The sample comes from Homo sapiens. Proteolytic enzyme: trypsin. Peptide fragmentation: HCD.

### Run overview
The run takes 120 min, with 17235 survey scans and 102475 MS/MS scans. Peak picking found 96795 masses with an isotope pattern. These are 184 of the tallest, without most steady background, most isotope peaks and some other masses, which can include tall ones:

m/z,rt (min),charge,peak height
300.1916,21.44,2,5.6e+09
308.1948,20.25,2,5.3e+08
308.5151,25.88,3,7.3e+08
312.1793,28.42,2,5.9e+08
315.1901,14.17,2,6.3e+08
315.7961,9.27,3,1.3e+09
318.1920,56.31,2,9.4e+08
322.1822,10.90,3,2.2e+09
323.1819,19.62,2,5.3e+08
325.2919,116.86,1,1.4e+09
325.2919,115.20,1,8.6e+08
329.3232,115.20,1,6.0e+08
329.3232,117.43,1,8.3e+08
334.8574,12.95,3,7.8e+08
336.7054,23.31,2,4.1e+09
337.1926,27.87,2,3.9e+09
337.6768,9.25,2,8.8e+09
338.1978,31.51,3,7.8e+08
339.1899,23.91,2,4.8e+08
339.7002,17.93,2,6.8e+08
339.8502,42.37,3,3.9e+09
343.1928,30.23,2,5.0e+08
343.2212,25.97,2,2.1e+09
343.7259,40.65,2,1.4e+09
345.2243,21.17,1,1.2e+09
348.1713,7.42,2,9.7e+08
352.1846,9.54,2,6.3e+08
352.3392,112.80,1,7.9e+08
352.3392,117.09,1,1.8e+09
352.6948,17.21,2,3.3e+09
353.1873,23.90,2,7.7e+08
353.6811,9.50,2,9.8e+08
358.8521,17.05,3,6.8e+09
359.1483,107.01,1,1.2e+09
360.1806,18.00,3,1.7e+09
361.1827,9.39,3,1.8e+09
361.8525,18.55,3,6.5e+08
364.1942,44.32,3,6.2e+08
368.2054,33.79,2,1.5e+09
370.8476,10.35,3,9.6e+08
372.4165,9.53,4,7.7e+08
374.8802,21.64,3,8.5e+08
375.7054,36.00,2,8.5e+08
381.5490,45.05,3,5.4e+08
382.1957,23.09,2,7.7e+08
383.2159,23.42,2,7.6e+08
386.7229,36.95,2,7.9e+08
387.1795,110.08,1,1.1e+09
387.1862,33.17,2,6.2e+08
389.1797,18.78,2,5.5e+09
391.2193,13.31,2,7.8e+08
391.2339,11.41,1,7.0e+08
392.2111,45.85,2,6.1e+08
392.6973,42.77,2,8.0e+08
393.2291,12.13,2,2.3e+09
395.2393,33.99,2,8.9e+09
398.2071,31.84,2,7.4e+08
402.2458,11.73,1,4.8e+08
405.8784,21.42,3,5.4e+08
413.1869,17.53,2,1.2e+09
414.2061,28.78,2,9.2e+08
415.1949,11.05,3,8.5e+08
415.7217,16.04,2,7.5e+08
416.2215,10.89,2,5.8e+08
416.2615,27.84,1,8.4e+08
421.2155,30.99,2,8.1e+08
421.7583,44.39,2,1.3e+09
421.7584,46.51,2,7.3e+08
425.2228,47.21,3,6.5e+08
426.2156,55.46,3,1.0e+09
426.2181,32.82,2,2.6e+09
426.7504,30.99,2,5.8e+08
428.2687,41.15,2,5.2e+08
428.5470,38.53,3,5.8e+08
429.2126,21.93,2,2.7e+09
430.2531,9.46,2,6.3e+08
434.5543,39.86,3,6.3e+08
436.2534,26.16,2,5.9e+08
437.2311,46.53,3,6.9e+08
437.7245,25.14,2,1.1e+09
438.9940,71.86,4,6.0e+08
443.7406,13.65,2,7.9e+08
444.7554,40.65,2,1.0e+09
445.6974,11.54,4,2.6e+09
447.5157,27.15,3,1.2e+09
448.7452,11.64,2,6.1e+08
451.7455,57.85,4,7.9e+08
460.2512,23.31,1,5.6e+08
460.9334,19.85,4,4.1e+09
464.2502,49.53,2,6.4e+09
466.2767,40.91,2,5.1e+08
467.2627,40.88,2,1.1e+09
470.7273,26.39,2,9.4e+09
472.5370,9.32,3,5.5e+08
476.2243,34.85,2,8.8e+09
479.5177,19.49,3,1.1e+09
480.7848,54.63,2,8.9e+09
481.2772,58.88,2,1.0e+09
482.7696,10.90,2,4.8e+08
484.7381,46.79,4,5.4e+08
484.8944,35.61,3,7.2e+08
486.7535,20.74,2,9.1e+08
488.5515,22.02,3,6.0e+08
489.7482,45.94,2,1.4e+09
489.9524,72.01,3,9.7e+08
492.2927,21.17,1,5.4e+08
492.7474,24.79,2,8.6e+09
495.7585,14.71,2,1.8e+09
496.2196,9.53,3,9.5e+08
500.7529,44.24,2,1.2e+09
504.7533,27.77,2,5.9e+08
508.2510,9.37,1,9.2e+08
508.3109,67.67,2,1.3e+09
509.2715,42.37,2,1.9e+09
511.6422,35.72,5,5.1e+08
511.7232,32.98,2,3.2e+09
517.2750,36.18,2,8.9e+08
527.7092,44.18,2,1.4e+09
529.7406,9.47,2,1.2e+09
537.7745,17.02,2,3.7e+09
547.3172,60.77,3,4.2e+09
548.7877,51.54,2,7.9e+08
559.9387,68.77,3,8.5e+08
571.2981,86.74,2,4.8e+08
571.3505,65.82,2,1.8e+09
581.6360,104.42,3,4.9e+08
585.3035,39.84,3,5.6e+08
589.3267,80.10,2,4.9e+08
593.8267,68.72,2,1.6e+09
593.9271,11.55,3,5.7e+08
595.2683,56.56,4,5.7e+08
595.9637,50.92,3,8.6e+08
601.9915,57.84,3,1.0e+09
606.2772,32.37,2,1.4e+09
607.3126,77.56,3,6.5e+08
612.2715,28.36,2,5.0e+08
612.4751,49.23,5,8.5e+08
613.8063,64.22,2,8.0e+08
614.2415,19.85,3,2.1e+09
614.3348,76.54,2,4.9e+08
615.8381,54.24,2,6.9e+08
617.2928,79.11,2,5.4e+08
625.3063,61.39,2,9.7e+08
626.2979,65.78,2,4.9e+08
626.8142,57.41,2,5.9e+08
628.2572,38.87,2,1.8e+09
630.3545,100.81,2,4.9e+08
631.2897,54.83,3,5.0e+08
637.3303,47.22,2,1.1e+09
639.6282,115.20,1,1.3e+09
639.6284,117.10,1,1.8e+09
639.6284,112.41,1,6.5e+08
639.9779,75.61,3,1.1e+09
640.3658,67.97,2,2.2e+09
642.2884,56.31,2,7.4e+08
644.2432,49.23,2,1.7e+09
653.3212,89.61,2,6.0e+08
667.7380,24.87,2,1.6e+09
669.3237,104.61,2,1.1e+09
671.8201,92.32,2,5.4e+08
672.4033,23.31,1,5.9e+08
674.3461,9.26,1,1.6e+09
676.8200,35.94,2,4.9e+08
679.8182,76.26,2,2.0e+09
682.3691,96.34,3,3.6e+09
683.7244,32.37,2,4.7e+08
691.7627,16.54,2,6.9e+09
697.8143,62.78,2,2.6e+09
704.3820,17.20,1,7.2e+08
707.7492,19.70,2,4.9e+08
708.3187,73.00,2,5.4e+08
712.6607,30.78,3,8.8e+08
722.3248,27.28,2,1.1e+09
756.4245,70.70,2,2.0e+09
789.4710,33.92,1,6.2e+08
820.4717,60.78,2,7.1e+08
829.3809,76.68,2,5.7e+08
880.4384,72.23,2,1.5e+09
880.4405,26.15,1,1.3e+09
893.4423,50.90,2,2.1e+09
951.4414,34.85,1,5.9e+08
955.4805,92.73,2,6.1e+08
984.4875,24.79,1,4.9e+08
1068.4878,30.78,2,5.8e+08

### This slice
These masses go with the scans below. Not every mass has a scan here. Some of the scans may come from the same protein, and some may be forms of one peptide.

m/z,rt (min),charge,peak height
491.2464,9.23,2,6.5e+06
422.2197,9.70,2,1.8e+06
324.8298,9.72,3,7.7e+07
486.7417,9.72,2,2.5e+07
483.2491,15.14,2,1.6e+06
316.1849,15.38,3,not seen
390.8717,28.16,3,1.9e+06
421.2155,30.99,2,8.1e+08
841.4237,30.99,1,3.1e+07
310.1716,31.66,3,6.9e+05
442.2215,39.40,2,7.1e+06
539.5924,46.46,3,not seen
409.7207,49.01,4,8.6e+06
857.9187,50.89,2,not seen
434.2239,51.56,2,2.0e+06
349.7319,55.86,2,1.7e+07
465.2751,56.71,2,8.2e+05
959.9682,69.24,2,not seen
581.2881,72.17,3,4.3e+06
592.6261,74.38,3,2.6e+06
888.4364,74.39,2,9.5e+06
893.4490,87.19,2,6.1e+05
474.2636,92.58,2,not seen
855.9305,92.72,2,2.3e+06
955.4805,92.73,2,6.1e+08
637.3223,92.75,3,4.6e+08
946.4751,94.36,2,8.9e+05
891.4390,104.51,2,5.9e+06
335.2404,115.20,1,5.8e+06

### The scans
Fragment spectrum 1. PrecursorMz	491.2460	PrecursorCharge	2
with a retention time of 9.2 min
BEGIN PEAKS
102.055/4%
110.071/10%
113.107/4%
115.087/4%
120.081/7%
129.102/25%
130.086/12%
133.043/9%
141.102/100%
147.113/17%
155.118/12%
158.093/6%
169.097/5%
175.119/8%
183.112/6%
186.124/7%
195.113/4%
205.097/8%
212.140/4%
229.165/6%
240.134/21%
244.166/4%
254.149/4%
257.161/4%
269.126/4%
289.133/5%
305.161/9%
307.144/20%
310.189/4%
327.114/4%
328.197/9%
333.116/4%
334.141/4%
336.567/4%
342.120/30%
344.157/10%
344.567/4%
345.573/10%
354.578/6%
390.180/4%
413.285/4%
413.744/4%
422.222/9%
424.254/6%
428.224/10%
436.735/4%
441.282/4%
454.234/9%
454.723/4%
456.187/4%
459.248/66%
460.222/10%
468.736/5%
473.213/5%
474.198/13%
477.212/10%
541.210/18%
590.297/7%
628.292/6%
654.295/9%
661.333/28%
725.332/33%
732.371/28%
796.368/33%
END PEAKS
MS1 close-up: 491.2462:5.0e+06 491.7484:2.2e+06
Peak assignments:
y1-H2O: 129.102
y1-NH3: 130.086
imm(C(cam)): 133.043
y1: 147.113
b4-H2O++: 212.140
a2: 229.165
b2-NH3: 240.134
b2: 257.161
y2-H2O: 289.133
y2: 307.144
b3-H2O: 310.189
b3: 328.197
y3-CH4SO: 390.180
a4: 413.285
b4-NH3: 424.254
b4: 441.282
p-CH4SO++: 459.248
y4-CH4SO: 477.212
y4: 541.210
y5-CH4SO: 590.297
y5: 654.295
y6-CH4SO: 661.333
y6: 725.332
y7-CH4SO: 732.371
y7: 796.368
Candidate: K(+57.02)AALSM(+15.99)C(+57.02)K 60%; or (+57.02)-KAALSM(+15.99)C(+57.02)K 30%
Protein: Prostaglandin-H2 D-isomerase (PTGDS, P41222)

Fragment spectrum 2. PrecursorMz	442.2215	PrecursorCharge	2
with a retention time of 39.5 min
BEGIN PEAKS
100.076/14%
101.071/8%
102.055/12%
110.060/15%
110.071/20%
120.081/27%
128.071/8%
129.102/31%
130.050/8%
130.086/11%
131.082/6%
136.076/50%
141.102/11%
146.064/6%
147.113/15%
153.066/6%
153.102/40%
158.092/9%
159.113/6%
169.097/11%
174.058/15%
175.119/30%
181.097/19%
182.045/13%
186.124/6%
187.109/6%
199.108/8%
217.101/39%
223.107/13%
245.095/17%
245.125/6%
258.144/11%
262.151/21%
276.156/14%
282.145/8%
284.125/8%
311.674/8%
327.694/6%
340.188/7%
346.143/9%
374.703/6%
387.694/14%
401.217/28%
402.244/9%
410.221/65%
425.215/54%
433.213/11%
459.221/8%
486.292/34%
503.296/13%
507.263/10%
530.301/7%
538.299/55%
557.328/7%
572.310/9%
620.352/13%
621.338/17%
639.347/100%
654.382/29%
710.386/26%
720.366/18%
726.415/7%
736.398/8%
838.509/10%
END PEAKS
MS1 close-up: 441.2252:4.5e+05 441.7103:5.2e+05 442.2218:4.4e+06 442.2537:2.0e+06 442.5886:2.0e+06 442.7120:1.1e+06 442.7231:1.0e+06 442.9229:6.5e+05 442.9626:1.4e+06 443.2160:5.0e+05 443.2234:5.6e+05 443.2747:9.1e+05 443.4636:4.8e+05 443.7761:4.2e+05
Peak assignments:
imm(Y): 136.076
a1: 146.064
y1-NH3: 158.092
b1: 174.058
y1: 175.119
a2: 217.101
b2: 245.095
y2-NH3: 245.125
y2: 262.151
b3: 346.143
y3: 425.215
p-H2O++: 433.213
y4: 538.299
y5-H2O: 621.338
y5: 639.347
y6: 710.386
Candidate: (+42.01)-MATLYSR 90%
Protein: Prostaglandin-H2 D-isomerase (PTGDS, P41222)

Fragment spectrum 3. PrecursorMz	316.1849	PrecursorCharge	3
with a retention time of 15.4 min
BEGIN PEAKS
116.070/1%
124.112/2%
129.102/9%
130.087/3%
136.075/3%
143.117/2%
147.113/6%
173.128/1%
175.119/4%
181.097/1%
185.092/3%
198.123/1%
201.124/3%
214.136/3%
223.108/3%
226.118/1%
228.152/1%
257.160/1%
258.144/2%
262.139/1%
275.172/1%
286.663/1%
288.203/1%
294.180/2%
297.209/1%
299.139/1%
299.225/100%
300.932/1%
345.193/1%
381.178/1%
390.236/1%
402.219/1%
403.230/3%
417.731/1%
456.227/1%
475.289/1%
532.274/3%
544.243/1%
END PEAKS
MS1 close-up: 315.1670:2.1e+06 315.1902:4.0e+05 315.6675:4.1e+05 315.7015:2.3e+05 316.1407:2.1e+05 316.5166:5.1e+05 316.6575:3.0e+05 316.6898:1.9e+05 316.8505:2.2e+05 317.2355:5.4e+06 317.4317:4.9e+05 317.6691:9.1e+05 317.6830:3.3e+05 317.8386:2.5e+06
Peak assignments:
y1-H2O: 129.102
y1-NH3: 130.087
y1: 147.113
b4++: 214.136
y2: 262.139
y3: 390.236
Candidate: KGLQEKDK at M+1 75%; or none of these 25%
Protein: Extracellular sulfatase Sulf-2 (SULF2, Q8IWU5), if the peptide is right

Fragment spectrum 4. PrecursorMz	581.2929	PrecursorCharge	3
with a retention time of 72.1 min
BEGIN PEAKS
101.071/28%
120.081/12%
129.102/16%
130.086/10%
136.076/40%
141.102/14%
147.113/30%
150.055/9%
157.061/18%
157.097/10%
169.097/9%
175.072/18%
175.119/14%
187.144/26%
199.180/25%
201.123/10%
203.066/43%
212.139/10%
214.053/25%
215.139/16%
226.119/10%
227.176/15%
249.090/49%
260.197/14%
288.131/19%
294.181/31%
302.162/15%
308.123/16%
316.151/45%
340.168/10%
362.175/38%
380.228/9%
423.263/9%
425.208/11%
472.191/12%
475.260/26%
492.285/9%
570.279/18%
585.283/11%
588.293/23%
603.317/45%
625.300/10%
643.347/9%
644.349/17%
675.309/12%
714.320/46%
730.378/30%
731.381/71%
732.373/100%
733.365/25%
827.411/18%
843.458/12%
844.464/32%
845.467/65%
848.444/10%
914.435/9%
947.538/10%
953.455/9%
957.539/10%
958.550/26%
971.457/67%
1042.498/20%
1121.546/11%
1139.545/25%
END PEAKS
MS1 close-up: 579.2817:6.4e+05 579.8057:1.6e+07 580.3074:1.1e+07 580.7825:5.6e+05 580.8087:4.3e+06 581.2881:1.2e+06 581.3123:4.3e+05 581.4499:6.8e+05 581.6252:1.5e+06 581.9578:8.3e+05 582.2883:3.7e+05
Peak assignments:
imm(Q): 101.071
imm(Y): 136.076
y1: 175.119
internal PAG: 226.119
b2: 249.090
b3: 362.175
b4: 475.260
y11++: 570.279
b5: 603.317
y12-H2O++: 625.300
y6: 714.320
y7: 827.411
y8: 914.435
y9-H2O: 953.455
y9: 971.457
y10: 1042.498
y11-H2O: 1121.546
y11: 1139.545
Candidate: TM(+15.99)LLQPAGSLGS(-18.01)YSYR 40%; or TM(+15.99)LLQPAGSLGSYS(-18.01)YR 5%; or none of these 55%
Protein: Prostaglandin-H2 D-isomerase (PTGDS, P41222), if the peptide is right

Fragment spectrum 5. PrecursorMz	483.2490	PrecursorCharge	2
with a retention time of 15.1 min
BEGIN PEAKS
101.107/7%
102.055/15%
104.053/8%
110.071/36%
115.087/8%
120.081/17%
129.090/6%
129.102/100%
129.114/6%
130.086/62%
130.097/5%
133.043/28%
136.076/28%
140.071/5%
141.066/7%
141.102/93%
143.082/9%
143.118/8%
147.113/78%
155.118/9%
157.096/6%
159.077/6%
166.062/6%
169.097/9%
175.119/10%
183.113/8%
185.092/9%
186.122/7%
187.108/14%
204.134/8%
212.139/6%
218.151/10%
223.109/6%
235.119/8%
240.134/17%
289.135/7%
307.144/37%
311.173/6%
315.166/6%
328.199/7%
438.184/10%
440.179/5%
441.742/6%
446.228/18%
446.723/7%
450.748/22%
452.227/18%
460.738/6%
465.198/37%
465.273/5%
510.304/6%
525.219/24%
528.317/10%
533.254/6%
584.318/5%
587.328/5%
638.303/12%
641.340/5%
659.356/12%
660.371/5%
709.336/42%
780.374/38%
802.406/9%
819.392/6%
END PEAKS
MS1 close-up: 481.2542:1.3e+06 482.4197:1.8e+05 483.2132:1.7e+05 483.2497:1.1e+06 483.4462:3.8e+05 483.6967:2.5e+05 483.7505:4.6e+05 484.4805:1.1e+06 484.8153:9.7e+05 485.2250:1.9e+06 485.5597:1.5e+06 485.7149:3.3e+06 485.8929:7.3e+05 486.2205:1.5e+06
Peak assignments:
imm(K): 101.107
imm(M): 104.053
y1-H2O: 129.102
y1-NH3: 130.086
imm(C(cam)): 133.043
y1: 147.113
b4-H2O++: 212.139
b2-NH3: 240.134
y2-H2O: 289.135
y2: 307.144
b3-NH3: 311.173
b3: 328.199
y3: 438.184
b5-H2O: 510.304
y4: 525.219
b5: 528.317
y5: 638.303
b6-H2O: 641.340
b6: 659.356
y6: 709.336
y7: 780.374
b7: 819.392
Candidate: K(+57.02)AALSMC(+57.02)K 70%; or (+57.02)-KAALSMC(+57.02)K 15%
Protein: Prostaglandin-H2 D-isomerase (PTGDS, P41222)

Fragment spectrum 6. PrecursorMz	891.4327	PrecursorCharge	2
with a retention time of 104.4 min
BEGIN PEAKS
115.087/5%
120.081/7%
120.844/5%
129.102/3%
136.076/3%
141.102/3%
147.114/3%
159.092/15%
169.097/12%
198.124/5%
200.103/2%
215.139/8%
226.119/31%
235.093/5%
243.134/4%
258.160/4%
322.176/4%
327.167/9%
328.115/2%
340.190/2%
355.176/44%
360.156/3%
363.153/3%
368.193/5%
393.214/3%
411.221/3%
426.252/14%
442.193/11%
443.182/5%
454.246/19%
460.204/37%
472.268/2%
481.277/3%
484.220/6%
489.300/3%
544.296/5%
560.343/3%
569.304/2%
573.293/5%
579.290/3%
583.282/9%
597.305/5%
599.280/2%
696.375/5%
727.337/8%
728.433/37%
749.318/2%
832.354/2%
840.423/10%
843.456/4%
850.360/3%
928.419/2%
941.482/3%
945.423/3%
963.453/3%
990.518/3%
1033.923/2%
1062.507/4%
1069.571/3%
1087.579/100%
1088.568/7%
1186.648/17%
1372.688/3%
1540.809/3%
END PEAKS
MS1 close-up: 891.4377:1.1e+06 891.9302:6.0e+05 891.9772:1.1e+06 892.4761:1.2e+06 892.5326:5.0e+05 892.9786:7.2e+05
Peak assignments:
imm(F): 120.081
b2: 200.103
y2: 235.093
y3: 363.153
y4-H2O: 442.193
y4-NH3: 443.182
y4: 460.204
y5: 573.293
b7: 749.318
b8-H2O: 832.354
b8: 850.360
b9-H2O: 945.423
b9: 963.453
b10: 1062.507
Candidate: AQGFTEDTIVFLPQTD 99%
Protein: Prostaglandin-H2 D-isomerase (PTGDS, P41222)

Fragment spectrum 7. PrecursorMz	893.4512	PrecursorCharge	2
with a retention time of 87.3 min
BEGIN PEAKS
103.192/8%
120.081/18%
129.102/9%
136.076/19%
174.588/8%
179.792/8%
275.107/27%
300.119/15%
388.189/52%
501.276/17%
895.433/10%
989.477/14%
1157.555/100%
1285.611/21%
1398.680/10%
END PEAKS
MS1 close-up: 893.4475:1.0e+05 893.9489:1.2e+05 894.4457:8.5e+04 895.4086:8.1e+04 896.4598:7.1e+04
Peak assignments:
imm(Y): 136.076
b2: 275.107
b3: 388.189
b4: 501.276
y9: 989.477
y11: 1157.555
y12: 1285.611
y13: 1398.680
Candidate: (+26.02)-TM(+15.99)LLQPAGSLGSYSYR 40%; or none of these 60%
Protein: Prostaglandin-H2 D-isomerase (PTGDS, P41222), if the peptide is right

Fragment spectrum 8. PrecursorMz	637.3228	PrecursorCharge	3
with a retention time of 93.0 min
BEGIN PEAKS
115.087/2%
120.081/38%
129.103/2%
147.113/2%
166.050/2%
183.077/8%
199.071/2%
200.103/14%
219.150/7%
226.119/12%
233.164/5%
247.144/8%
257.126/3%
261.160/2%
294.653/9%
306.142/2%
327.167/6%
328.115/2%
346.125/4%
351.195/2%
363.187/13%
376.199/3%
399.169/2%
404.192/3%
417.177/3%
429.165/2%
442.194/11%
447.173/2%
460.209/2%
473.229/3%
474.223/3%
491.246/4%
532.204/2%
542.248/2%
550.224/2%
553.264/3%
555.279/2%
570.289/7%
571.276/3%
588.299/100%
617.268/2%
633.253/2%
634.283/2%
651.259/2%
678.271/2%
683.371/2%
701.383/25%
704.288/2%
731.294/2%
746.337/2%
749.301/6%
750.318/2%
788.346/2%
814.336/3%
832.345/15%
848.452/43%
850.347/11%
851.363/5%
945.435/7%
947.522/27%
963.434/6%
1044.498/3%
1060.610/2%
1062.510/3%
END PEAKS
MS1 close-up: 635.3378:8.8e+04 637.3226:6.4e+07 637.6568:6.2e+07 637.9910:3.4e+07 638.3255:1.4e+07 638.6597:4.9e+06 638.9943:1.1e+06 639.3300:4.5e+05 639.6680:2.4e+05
Compared with scan 6, the neutral mass is about 128.10 Da heavier. Shared peaks include that scan's b2, b9 and b10. Moved by the same mass: scan 6's y2 to 363.187 (y3 here), y3 to 491.246 (y4 here), y4 to 588.299 (y5 here), y5 to 701.383 (y6 here).
Peak assignments:
imm(F): 120.081
y1-H2O: 129.103
y1: 147.113
b2-NH3: 183.077
b2: 200.103
internal VF-CO: 219.150
internal PQ: 226.119
internal FL-CO: 233.164
internal VF: 247.144
b3: 257.126
internal FL: 261.160
y5++: 294.653
internal GFT: 306.142
internal PQT: 327.167
internal TED-H2O: 328.115
internal TED: 346.125
y6++: 351.195
y3: 363.187
a4: 376.199
b4: 404.192
internal PQTD: 442.194
internal TEDT: 447.173
y4-NH3: 474.223
y4: 491.246
y5-H2O: 570.289
y5-NH3: 571.276
y5: 588.299
b6: 634.283
y6-H2O: 683.371
y6: 701.383
b7-H2O: 731.294
b8-H2O: 832.345
y7: 848.452
b9-H2O: 945.435
y8: 947.522
b9: 963.434
b10-H2O: 1044.498
y9: 1060.610
b10: 1062.510
Candidate: AQGFTEDTIVFLPQTDK 99%
Protein: Prostaglandin-H2 D-isomerase (PTGDS, P41222)

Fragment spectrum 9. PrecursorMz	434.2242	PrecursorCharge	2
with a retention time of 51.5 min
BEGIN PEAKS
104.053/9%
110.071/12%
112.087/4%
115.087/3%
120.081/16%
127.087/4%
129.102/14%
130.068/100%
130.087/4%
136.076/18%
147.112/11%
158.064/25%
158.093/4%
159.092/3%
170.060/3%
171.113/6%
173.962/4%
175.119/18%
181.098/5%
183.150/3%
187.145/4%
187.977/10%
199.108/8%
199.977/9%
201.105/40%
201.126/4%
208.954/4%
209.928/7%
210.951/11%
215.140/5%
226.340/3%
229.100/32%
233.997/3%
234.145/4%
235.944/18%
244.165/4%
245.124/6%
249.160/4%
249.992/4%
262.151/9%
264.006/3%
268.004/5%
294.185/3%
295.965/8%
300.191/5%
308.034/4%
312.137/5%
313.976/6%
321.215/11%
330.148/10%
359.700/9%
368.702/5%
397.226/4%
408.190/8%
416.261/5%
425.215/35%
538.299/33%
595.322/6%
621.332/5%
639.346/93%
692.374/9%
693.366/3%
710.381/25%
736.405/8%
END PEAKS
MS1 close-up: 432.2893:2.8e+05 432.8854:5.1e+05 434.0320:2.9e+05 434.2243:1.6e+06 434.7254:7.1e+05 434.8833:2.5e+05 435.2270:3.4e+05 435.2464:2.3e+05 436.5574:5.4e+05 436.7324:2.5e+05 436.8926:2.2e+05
Compared with scan 2, the neutral mass is about 15.99 Da lighter. Shared peaks include that scan's y1, y2, y3, y4, y5 and y6. Moved by the same mass: that scan's b1 to 158.064, b2 to 229.100, b3 to 330.148.
Peak assignments:
imm(M): 104.053
imm(R-NH3): 112.087
a1: 130.068
imm(Y): 136.076
b1: 158.064
y1-NH3: 158.093
y1: 175.119
internal TL-CO: 187.145
a2: 201.105
internal TL: 215.140
b2: 229.100
y2-NH3: 245.124
y2: 262.151
b3-H2O: 312.137
b3: 330.148
y3-NH3: 408.190
y3: 425.215
y4: 538.299
y5-H2O: 621.332
y5: 639.346
y6-H2O: 692.374
y6: 710.381
Candidate: (+26.02)-MATLYSR 90%
Protein: Prostaglandin-H2 D-isomerase (PTGDS, P41222)

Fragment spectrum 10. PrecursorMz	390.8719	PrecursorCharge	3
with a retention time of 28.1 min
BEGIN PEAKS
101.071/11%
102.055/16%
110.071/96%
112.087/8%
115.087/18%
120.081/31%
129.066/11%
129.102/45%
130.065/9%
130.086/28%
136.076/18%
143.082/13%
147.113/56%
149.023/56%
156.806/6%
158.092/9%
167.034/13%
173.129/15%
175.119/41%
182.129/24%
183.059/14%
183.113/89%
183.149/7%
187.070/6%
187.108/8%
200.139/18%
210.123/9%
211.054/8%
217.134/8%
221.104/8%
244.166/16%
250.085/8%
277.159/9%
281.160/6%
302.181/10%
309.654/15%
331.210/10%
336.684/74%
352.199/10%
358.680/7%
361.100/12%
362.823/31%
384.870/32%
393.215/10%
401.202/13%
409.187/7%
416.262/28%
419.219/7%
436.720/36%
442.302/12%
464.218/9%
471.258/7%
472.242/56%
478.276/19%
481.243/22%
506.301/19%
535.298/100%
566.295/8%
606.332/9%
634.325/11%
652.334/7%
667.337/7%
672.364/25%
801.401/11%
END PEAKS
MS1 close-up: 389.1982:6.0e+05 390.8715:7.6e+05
Peak assignments:
a1: 101.071
imm(E): 102.055
imm(H): 110.071
imm(R-NH3): 112.087
internal AA-CO: 115.087
imm(F): 120.081
internal AA: 143.082
y1-NH3: 158.092
y1: 175.119
a2: 200.139
b2-H2O: 210.123
b3-H2O: 281.160
b6-H2O++: 309.654
y3: 331.210
y6++: 336.684
b4-H2O: 352.199
p-H2O+++: 384.870
y7++: 401.202
y8++: 436.720
y9++: 472.242
y4: 478.276
b5-H2O: 481.243
y5: 535.298
y6: 672.364
y7: 801.401
Candidate: QVAAEHGFGVR 99%
Protein: Neuroendocrine convertase 2 (PCSK2, P16519)

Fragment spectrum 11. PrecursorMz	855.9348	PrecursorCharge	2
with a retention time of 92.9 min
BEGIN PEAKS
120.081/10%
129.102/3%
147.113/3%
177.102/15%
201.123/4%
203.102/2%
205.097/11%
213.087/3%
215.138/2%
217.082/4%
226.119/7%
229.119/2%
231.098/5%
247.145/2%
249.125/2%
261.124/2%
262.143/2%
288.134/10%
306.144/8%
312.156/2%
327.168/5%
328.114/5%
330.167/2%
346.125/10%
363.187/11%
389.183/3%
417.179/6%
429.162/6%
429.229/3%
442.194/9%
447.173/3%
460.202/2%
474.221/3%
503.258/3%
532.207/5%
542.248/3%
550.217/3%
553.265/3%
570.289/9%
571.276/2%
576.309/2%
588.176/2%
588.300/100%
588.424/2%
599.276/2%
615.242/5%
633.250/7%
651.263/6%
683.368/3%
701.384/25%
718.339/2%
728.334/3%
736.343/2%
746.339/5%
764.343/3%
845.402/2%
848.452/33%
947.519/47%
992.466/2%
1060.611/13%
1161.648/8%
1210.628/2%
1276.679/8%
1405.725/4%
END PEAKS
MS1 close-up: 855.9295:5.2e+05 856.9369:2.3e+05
Against scan 8, the neutral mass is about 199.09 Da lighter. The two peak together, so the shorter may have broken off the longer in the ion source. Recurring here: scan 8's y1, y3, y5, y6, y7, y8 and y9. Shifted by that mass: scan 8's b4 to 205.097 (b2 here), b9 to 764.343 (b7 here).
Peak assignments:
imm(F): 120.081
y1-H2O: 129.102
y1: 147.113
a2: 177.102
internal TE-CO: 203.102
b2: 205.097
internal TE-H2O: 213.087
internal TI: 215.138
internal DT: 217.082
internal PQ: 226.119
internal TE: 231.098
internal VF: 247.145
internal FT: 249.125
y2: 262.143
b3-H2O: 288.134
b3: 306.144
internal DTI-H2O: 312.156
internal PQT: 327.168
internal TED-H2O: 328.114
internal DTI: 330.167
internal TED: 346.125
y3: 363.187
b4-H2O: 417.179
internal PQTD: 442.194
internal TEDT: 447.173
y4-NH3: 474.221
b5-H2O: 532.207
b5: 550.217
y5-H2O: 570.289
y5-NH3: 571.276
y5: 588.300
b6-H2O: 633.250
b6: 651.263
y6-H2O: 683.368
y6: 701.384
b7-H2O: 746.339
b7: 764.343
b8-H2O: 845.402
y7: 848.452
y8: 947.519
b9-H2O: 992.466
y9: 1060.611
y10: 1161.648
y11: 1276.679
y12: 1405.725
Candidate: GFTEDTIVFLPQTDK 99%
Protein: Prostaglandin-H2 D-isomerase (PTGDS, P41222)

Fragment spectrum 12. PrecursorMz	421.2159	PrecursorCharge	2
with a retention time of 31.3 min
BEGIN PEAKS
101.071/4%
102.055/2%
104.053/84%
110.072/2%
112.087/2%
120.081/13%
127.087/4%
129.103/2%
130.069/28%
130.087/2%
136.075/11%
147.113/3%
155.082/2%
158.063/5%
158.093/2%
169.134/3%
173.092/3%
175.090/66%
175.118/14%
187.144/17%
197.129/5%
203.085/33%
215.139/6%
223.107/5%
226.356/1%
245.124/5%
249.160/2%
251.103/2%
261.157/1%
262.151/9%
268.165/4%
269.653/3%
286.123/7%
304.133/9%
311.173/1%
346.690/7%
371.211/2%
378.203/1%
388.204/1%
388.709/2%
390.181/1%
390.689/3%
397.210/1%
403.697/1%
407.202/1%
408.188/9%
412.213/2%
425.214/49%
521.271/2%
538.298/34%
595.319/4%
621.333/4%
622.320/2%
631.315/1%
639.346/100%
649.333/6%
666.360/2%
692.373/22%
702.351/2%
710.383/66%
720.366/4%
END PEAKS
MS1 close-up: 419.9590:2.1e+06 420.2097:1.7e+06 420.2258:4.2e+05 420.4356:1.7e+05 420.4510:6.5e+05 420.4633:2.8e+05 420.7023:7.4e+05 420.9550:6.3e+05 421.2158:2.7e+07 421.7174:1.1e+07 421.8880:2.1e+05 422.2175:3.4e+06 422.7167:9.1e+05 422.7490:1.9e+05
Against scan 9, the neutral mass is about 26.02 Da lighter. Recurring here: scan 9's y1, y2, y3, y4, y5 and y6. Shifted by that mass: that scan's b2 to 203.085, b3 to 304.133.
Peak assignments:
imm(M): 104.053
imm(R-NH3): 112.087
imm(Y): 136.075
internal AT-H2O: 155.082
y1-NH3: 158.093
internal AT: 173.092
a2: 175.090
y1: 175.118
internal TL-CO: 187.144
internal TL-H2O: 197.129
b2: 203.085
internal TL: 215.139
internal YS-CO: 223.107
y2-NH3: 245.124
internal YS: 251.103
y2: 262.151
y4++: 269.653
b3-H2O: 286.123
b3: 304.133
y5-H2O++: 311.173
y6-H2O++: 346.690
internal TLY: 378.203
y3-H2O: 407.202
y3-NH3: 408.188
p-H2O++: 412.213
y3: 425.214
y4-NH3: 521.271
y4: 538.298
y5-H2O: 621.333
y5-NH3: 622.320
y5: 639.346
y6-H2O: 692.373
y6: 710.383
Candidate: MATLYSR 99%
Protein: Prostaglandin-H2 D-isomerase (PTGDS, P41222)

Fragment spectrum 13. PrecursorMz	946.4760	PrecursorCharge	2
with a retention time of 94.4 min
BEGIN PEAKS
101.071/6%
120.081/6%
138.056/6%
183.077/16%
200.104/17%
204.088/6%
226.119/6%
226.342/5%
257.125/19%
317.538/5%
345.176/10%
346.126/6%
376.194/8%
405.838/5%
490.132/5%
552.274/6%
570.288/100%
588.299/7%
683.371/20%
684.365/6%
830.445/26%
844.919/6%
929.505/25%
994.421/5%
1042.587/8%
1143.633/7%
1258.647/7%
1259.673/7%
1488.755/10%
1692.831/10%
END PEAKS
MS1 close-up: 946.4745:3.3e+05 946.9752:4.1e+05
Against scan 8, the neutral mass is about 18.01 Da lighter. Recurring here: that scan's b2 and b3. Shifted by that mass: that scan's y3 to 345.176, y5 to 570.288, y6 to 683.371, y7 to 830.445, y8 to 929.505.
Peak assignments:
imm(Q): 101.071
imm(F): 120.081
b2-NH3: 183.077
b2: 200.104
y2-H2O: 226.119
b3: 257.125
y3: 345.176
internal TED: 346.126
y5-H2O: 552.274
y5: 570.288
y6: 683.371
y7: 830.445
y8: 929.505
y9: 1042.587
y10: 1143.633
y11: 1258.647
y13: 1488.755
y15: 1692.831
Candidate: AQGFTEDTIVFLPQTD(-18.01)K 55%; or AQGFTEDTIVFLPQT(-18.01)DK 35%
Protein: Prostaglandin-H2 D-isomerase (PTGDS, P41222)

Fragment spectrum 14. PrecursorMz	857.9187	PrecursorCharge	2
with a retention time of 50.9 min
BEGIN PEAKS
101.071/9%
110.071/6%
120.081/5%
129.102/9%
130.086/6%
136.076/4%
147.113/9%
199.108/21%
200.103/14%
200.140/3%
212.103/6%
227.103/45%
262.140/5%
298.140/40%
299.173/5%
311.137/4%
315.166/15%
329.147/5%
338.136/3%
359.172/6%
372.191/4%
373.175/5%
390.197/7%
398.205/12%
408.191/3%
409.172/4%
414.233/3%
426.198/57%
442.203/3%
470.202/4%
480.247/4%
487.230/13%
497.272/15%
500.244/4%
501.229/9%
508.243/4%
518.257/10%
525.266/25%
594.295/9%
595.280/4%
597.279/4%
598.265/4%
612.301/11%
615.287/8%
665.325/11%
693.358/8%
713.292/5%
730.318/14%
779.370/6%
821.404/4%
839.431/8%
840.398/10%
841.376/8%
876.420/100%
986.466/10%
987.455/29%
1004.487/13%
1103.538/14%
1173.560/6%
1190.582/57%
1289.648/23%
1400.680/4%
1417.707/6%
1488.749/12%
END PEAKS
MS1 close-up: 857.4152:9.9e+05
Peak assignments:
imm(Q): 101.071
imm(F): 120.081
y1-H2O: 129.102
y1-NH3: 130.086
y1: 147.113
a2: 199.108
internal AQ: 200.103
internal PN: 212.103
b2: 227.103
y2: 262.140
b3: 298.140
internal AQV: 299.173
internal EAQ-H2O: 311.137
internal QVS: 315.166
internal EAQ: 329.147
internal PNF: 359.172
y3-H2O: 372.191
y3-NH3: 373.175
y3: 390.197
a4: 398.205
b4-H2O: 408.191
b4-NH3: 409.172
internal QVSV: 414.233
b4: 426.198
internal QPNF: 487.230
a5: 497.272
y4-H2O: 500.244
y4-NH3: 501.229
b5-NH3: 508.243
y4: 518.257
b5: 525.266
b6: 612.301
internal PNFQQ: 615.287
y5: 665.325
b7-H2O: 693.358
internal PNFQQD: 730.318
y6: 779.370
b8: 839.431
y7: 876.420
y8-H2O: 986.466
y8-NH3: 987.455
y8: 1004.487
y9: 1103.538
y10-NH3: 1173.560
y10: 1190.582
y11: 1289.648
y12-NH3: 1400.680
y12: 1417.707
y13: 1488.749
Candidate: PEAQVSVQPNFQQDK 90%
Protein: Prostaglandin-H2 D-isomerase (PTGDS, P41222)

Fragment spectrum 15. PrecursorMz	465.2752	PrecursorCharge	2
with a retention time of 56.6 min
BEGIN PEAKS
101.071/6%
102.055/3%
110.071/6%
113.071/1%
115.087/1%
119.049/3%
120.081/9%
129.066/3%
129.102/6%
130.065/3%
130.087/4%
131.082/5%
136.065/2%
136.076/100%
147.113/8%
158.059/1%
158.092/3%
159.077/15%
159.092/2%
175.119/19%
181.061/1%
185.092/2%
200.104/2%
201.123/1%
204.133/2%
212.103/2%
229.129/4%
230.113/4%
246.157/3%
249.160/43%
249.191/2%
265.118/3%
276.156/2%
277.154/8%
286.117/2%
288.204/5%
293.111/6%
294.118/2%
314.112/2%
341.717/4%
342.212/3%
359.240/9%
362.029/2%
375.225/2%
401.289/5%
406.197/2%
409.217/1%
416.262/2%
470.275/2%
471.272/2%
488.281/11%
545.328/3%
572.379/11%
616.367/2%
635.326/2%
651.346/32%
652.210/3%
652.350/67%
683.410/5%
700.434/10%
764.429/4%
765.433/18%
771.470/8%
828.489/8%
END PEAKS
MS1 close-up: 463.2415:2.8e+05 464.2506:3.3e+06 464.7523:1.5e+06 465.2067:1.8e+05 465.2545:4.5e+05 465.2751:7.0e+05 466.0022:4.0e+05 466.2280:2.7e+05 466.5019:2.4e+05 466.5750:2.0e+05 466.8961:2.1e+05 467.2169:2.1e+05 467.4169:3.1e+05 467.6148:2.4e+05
Peak assignments:
a2: 131.082
y1-NH3: 158.092
b2: 159.077
y1: 175.119
b3-H2O: 212.103
b3: 230.113
y2: 288.204
y5-H2O++: 341.717
y5-NH3++: 342.212
y3: 401.289
y5-NH3: 683.410
y5: 700.434
y6: 771.470
y7: 828.489
Candidate: TGALE(+57.02)LLR 75%; or none of these 25%
Protein: Gelsolin (GSN, Q3SX14, Bos taurus), a common contaminant, if the peptide is right

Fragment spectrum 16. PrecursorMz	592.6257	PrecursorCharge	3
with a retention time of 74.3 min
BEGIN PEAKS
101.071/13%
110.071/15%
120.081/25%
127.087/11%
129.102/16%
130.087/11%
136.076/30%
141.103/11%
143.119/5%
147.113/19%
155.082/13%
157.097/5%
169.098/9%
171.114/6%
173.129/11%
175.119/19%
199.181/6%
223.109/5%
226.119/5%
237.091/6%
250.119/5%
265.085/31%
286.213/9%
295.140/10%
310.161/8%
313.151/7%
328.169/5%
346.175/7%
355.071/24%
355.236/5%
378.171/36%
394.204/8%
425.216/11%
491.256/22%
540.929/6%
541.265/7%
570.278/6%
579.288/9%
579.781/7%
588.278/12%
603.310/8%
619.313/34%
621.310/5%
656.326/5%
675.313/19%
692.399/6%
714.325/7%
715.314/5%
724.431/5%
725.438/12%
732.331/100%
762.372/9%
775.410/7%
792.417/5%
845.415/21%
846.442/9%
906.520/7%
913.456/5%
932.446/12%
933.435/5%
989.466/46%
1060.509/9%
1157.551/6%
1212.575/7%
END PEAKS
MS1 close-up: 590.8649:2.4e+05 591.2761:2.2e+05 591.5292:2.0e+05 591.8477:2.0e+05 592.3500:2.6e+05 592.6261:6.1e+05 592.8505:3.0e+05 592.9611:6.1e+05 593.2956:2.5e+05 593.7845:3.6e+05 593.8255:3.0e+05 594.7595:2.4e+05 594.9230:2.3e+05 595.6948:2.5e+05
Peak assignments:
imm(Q): 101.071
imm(Y): 136.076
internal PA-CO: 141.103
internal LG-CO: 143.119
internal PA: 169.098
internal LG: 171.114
y1: 175.119
internal QP: 226.119
a2: 237.091
b2: 265.085
internal PAGS: 313.151
internal LLQ: 355.236
b3: 378.171
y3: 425.216
b4: 491.256
y11++: 579.288
y4: 588.278
b5: 619.313
y5: 675.313
y6-H2O: 714.325
y6-NH3: 715.314
y6: 732.331
y7: 845.415
b9-H2O: 913.456
y8: 932.446
y9: 989.466
y10: 1060.509
y11: 1157.551
Candidate: TM(+31.99)LLQPAGSLGSYSYR 85%; or none of these 15%
Protein: Prostaglandin-H2 D-isomerase (PTGDS, P41222)

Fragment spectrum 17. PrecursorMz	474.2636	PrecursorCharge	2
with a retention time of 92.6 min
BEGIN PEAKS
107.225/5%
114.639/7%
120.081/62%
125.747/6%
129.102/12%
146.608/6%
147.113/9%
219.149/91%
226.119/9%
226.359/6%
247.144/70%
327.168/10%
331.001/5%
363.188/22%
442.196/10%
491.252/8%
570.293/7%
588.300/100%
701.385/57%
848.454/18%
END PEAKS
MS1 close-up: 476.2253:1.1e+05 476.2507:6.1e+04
Relative to scan 11, this peptide measures about 763.34 Da lighter. The peaks in common include scan 11's y1, y3, y5, y6 and y7.
Peak assignments:
imm(F): 120.081
y1-H2O: 129.102
y1: 147.113
a2: 219.149
internal PQ: 226.119
b2: 247.144
internal PQT: 327.168
y3: 363.188
internal PQTD: 442.196
y4: 491.252
y5-H2O: 570.293
y5: 588.300
y6: 701.385
y7: 848.454
Candidate: VFLPQTDK 99%
Protein: Prostaglandin-H2 D-isomerase (PTGDS, P41222)

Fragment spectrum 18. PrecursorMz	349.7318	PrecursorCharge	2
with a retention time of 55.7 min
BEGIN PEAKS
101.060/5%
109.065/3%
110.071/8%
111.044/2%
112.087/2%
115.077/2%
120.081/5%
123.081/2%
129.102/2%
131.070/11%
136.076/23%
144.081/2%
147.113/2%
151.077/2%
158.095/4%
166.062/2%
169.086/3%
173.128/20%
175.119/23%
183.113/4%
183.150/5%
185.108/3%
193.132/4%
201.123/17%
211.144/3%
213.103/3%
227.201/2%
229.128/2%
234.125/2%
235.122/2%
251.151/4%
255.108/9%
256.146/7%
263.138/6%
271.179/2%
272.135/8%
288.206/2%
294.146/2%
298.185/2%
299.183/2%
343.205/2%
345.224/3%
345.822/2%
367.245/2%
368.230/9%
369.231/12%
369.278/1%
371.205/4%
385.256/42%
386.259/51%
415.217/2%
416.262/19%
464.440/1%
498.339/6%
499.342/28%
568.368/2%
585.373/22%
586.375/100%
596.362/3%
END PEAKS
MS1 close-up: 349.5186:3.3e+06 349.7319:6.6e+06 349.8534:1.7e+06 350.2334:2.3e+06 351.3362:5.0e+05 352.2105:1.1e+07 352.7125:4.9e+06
Peak assignments: nothing assigned
Candidate: none found

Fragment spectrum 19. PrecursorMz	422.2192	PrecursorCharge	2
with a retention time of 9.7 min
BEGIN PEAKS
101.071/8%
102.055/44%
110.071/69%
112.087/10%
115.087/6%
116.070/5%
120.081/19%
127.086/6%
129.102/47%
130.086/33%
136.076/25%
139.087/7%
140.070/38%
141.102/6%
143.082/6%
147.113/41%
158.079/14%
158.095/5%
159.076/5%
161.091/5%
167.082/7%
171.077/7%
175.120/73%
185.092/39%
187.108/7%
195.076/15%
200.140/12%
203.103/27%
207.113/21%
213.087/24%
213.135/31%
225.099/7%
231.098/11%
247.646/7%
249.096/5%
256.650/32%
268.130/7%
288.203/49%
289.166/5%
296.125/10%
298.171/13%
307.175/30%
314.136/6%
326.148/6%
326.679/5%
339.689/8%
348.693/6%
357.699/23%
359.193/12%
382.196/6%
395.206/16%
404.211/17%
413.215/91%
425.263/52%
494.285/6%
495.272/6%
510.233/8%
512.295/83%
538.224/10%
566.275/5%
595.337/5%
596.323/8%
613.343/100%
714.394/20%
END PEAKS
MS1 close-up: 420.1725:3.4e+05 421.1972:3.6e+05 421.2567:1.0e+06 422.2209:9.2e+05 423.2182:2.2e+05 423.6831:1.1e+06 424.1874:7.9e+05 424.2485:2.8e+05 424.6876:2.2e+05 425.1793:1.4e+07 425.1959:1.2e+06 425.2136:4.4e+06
Peak assignments:
a1: 102.055
imm(H): 110.071
imm(R-NH3): 112.087
y1-NH3: 158.095
y1: 175.120
a2: 203.103
b2-H2O: 213.087
internal SH: 225.099
b2: 231.098
y4-H2O++: 247.646
y4++: 256.650
y2: 288.203
y5-H2O++: 298.171
y5++: 307.175
b3-H2O: 314.136
internal TSH: 326.148
y6-H2O++: 348.693
y6++: 357.699
p-H2O++: 413.215
y3: 425.263
y4-H2O: 494.285
y4-NH3: 495.272
y4: 512.295
b5-H2O: 538.224
y5-H2O: 595.337
y5: 613.343
y6: 714.394
Candidate: ETTSHLR 99%
Protein: Isoform LMW of Kininogen-1 (KNG1, P01042-2) (or a close relative)

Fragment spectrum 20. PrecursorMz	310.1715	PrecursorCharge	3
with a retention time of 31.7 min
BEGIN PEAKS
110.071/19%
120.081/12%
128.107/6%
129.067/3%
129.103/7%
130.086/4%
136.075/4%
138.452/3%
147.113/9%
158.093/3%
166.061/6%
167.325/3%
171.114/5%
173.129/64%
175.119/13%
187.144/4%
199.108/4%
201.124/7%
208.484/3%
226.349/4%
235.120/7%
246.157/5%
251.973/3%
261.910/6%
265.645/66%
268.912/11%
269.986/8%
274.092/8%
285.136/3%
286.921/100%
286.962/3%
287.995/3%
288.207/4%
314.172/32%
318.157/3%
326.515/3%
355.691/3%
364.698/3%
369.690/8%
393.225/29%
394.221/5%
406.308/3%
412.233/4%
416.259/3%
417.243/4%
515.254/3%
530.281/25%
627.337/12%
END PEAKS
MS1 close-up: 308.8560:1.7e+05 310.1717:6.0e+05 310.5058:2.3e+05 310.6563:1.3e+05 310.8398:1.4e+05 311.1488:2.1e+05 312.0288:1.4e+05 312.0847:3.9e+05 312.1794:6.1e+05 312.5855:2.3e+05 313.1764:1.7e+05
Peak assignments:
imm(H): 110.071
imm(F): 120.081
y1-NH3: 158.093
internal TP-CO: 171.114
a2: 173.129
y1: 175.119
internal TP: 199.108
b2: 201.124
internal PH: 235.120
y2: 246.157
y4++: 265.645
internal HF: 285.136
y5++: 314.172
y6-H2O++: 355.691
y6++: 364.698
y3: 393.225
y7-H2O++: 412.233
y4: 530.281
y5: 627.337
Candidate: SLTPHFAR 99%
Protein: N-acetyllactosaminide beta-1,3-N-acetylglucosaminyltransferase 2 (B3GNT2, Q9NY97)

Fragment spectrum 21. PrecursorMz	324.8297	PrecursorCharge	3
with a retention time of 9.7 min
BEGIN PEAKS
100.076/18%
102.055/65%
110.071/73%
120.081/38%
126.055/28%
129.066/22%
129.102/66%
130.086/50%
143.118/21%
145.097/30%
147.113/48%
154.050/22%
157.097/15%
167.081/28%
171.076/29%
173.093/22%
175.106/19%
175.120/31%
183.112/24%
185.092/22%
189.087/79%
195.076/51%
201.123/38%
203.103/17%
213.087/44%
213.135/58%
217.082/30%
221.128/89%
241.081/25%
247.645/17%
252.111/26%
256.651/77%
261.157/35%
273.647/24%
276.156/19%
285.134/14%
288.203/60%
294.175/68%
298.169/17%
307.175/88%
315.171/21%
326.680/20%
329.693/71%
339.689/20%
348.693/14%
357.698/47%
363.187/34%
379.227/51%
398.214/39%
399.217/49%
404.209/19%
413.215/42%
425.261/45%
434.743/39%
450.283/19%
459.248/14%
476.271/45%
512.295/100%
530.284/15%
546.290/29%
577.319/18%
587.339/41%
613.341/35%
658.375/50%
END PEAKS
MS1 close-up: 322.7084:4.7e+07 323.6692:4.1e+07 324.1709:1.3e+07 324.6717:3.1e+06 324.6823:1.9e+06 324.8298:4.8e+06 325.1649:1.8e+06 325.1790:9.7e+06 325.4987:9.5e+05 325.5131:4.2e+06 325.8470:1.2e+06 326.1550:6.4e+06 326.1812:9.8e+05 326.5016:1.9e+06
Compared with scan 19, the neutral mass is about 129.04 Da heavier. The two peak together, so the shorter may have broken off the longer in the ion source. Recurring here: scan 19's y1, y2, y3, y4, y4++, y5, y5++ and y6++.
Peak assignments:
a1: 102.055
imm(H): 110.071
y1: 175.120
y3++: 213.135
b2-H2O: 241.081
y4-H2O++: 247.645
y4++: 256.651
y2: 288.203
y5-H2O++: 298.169
y5++: 307.175
y6-H2O++: 348.693
y6++: 357.698
y7-H2O++: 413.215
y3: 425.261
y4: 512.295
y5: 613.341
Candidate: EETTSHLR 99%
Protein: Isoform LMW of Kininogen-1 (KNG1, P01042-2) (or a close relative)

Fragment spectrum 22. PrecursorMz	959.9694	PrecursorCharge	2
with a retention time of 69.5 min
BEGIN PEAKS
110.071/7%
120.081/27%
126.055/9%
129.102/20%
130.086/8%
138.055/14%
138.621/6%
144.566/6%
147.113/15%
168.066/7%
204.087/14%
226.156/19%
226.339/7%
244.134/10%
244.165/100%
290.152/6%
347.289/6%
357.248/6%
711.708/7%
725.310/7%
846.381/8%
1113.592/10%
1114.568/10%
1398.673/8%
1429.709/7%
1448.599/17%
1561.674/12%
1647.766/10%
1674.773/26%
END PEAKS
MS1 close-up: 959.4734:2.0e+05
Peak assignments:
imm(F): 120.081
y1-H2O: 129.102
y1-NH3: 130.086
y1: 147.113
y2-H2O: 226.156
y2: 244.165
y3: 357.248
b13: 1561.674
b14: 1674.773
Candidate: RDNDKVDAQEENFLPK at M+1 60%; or none of these 40%
Protein: Extracellular sulfatase Sulf-2 (SULF2, Q8IWU5), if the peptide is right

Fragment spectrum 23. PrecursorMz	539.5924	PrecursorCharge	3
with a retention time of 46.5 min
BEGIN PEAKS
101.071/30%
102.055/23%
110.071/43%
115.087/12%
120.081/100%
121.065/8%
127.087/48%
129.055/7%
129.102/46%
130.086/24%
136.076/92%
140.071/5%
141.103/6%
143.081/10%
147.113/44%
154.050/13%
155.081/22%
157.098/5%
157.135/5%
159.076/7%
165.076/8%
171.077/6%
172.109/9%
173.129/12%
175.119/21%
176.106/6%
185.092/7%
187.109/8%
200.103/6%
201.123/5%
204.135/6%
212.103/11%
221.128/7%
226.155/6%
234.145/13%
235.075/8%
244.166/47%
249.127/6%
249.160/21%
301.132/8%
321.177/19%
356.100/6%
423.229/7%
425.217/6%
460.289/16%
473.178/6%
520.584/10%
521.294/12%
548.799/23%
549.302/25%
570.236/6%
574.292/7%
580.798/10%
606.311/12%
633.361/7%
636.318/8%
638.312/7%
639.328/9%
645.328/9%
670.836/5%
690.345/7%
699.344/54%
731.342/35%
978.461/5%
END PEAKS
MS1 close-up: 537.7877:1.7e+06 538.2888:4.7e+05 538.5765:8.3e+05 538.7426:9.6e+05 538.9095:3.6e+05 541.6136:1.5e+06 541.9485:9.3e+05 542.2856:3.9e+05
Peak assignments:
imm(E): 102.055
imm(F): 120.081
a2: 127.087
imm(Y): 136.076
b2: 155.081
y1: 175.119
b3: 212.103
y3: 425.217
y9-CH4SO++: 548.799
y9-CH4SO++ iso1: 549.302
y9++: 580.798
y10-CH4SO++: 606.311
y10++: 638.312
y12-CH4SO++: 699.344
y12++: 731.342
Candidate: GPGEDFRM(+15.99)ATLYSR at M+1 50%; or none of these 50%
Protein: Prostaglandin-H2 D-isomerase (PTGDS, P41222), if the peptide is right

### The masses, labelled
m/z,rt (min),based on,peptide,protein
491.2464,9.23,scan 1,K(+57.02)AALSM(+15.99)C(+57.02)K (site uncertain),PTGDS
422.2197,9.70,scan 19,ETTSHLR,KNG1 (or a close relative)
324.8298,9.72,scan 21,EETTSHLR,KNG1 (or a close relative)
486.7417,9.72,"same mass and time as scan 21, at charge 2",EETTSHLR,KNG1 (or a close relative)
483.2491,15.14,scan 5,K(+57.02)AALSMC(+57.02)K (site uncertain),PTGDS
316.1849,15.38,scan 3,KGLQEKDK at M+1 (uncertain),"SULF2, if the peptide is right"
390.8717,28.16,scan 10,QVAAEHGFGVR,PCSK2
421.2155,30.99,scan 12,MATLYSR,PTGDS
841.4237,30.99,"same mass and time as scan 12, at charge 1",MATLYSR,PTGDS
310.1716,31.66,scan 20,SLTPHFAR,B3GNT2
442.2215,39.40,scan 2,(+42.01)-MATLYSR,PTGDS
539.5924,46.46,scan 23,GPGEDFRM(+15.99)ATLYSR at M+1 (only a guess),"PTGDS, if the peptide is right"
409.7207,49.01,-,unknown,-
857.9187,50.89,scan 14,PEAQVSVQPNFQQDK,PTGDS
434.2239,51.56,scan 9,(+26.02)-MATLYSR,PTGDS
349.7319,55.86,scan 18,unknown,-
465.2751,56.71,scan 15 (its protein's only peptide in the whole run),TGALE(+57.02)LLR (uncertain),"GSN of Bos taurus, a contaminant, if the peptide is right (rests on one peptide)"
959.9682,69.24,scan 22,RDNDKVDAQEENFLPK at M+1 (uncertain),"SULF2, if the peptide is right"
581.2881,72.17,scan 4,TM(+15.99)LLQPAGSLGS(-18.01)YSYR (only a guess),"PTGDS, if the peptide is right"
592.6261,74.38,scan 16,TM(+31.99)LLQPAGSLGSYSYR,PTGDS
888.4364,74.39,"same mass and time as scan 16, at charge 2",TM(+31.99)LLQPAGSLGSYSYR,PTGDS
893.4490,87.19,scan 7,(+26.02)-TM(+15.99)LLQPAGSLGSYSYR (only a guess),"PTGDS, if the peptide is right"
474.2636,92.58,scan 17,VFLPQTDK,PTGDS
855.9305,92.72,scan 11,GFTEDTIVFLPQTDK,PTGDS
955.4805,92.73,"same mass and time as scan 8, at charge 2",AQGFTEDTIVFLPQTDK,PTGDS
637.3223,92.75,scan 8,AQGFTEDTIVFLPQTDK,PTGDS
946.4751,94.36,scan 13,AQGFTEDTIVFLPQTD(-18.01)K (site uncertain),PTGDS
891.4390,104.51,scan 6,AQGFTEDTIVFLPQTD,PTGDS
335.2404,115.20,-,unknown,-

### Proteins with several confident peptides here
- Scans 1, 2, 5, 6, 8, 9, 11, 12, 13, 14, 16 and 17: 8 peptides of Prostaglandin-H2 D-isomerase (PTGDS, P41222). These scans cover residues 24-38, 59-66, 93-108, 145-151 and 169-185 of its 190 residues. Scans 4, 7 and 23 may belong here too.
- Scans 19 and 21: 2 peptides of Isoform LMW of Kininogen-1 (KNG1, P01042-2). These scans cover residues 398-405 of its 427 residues. Each could also come from a close relative.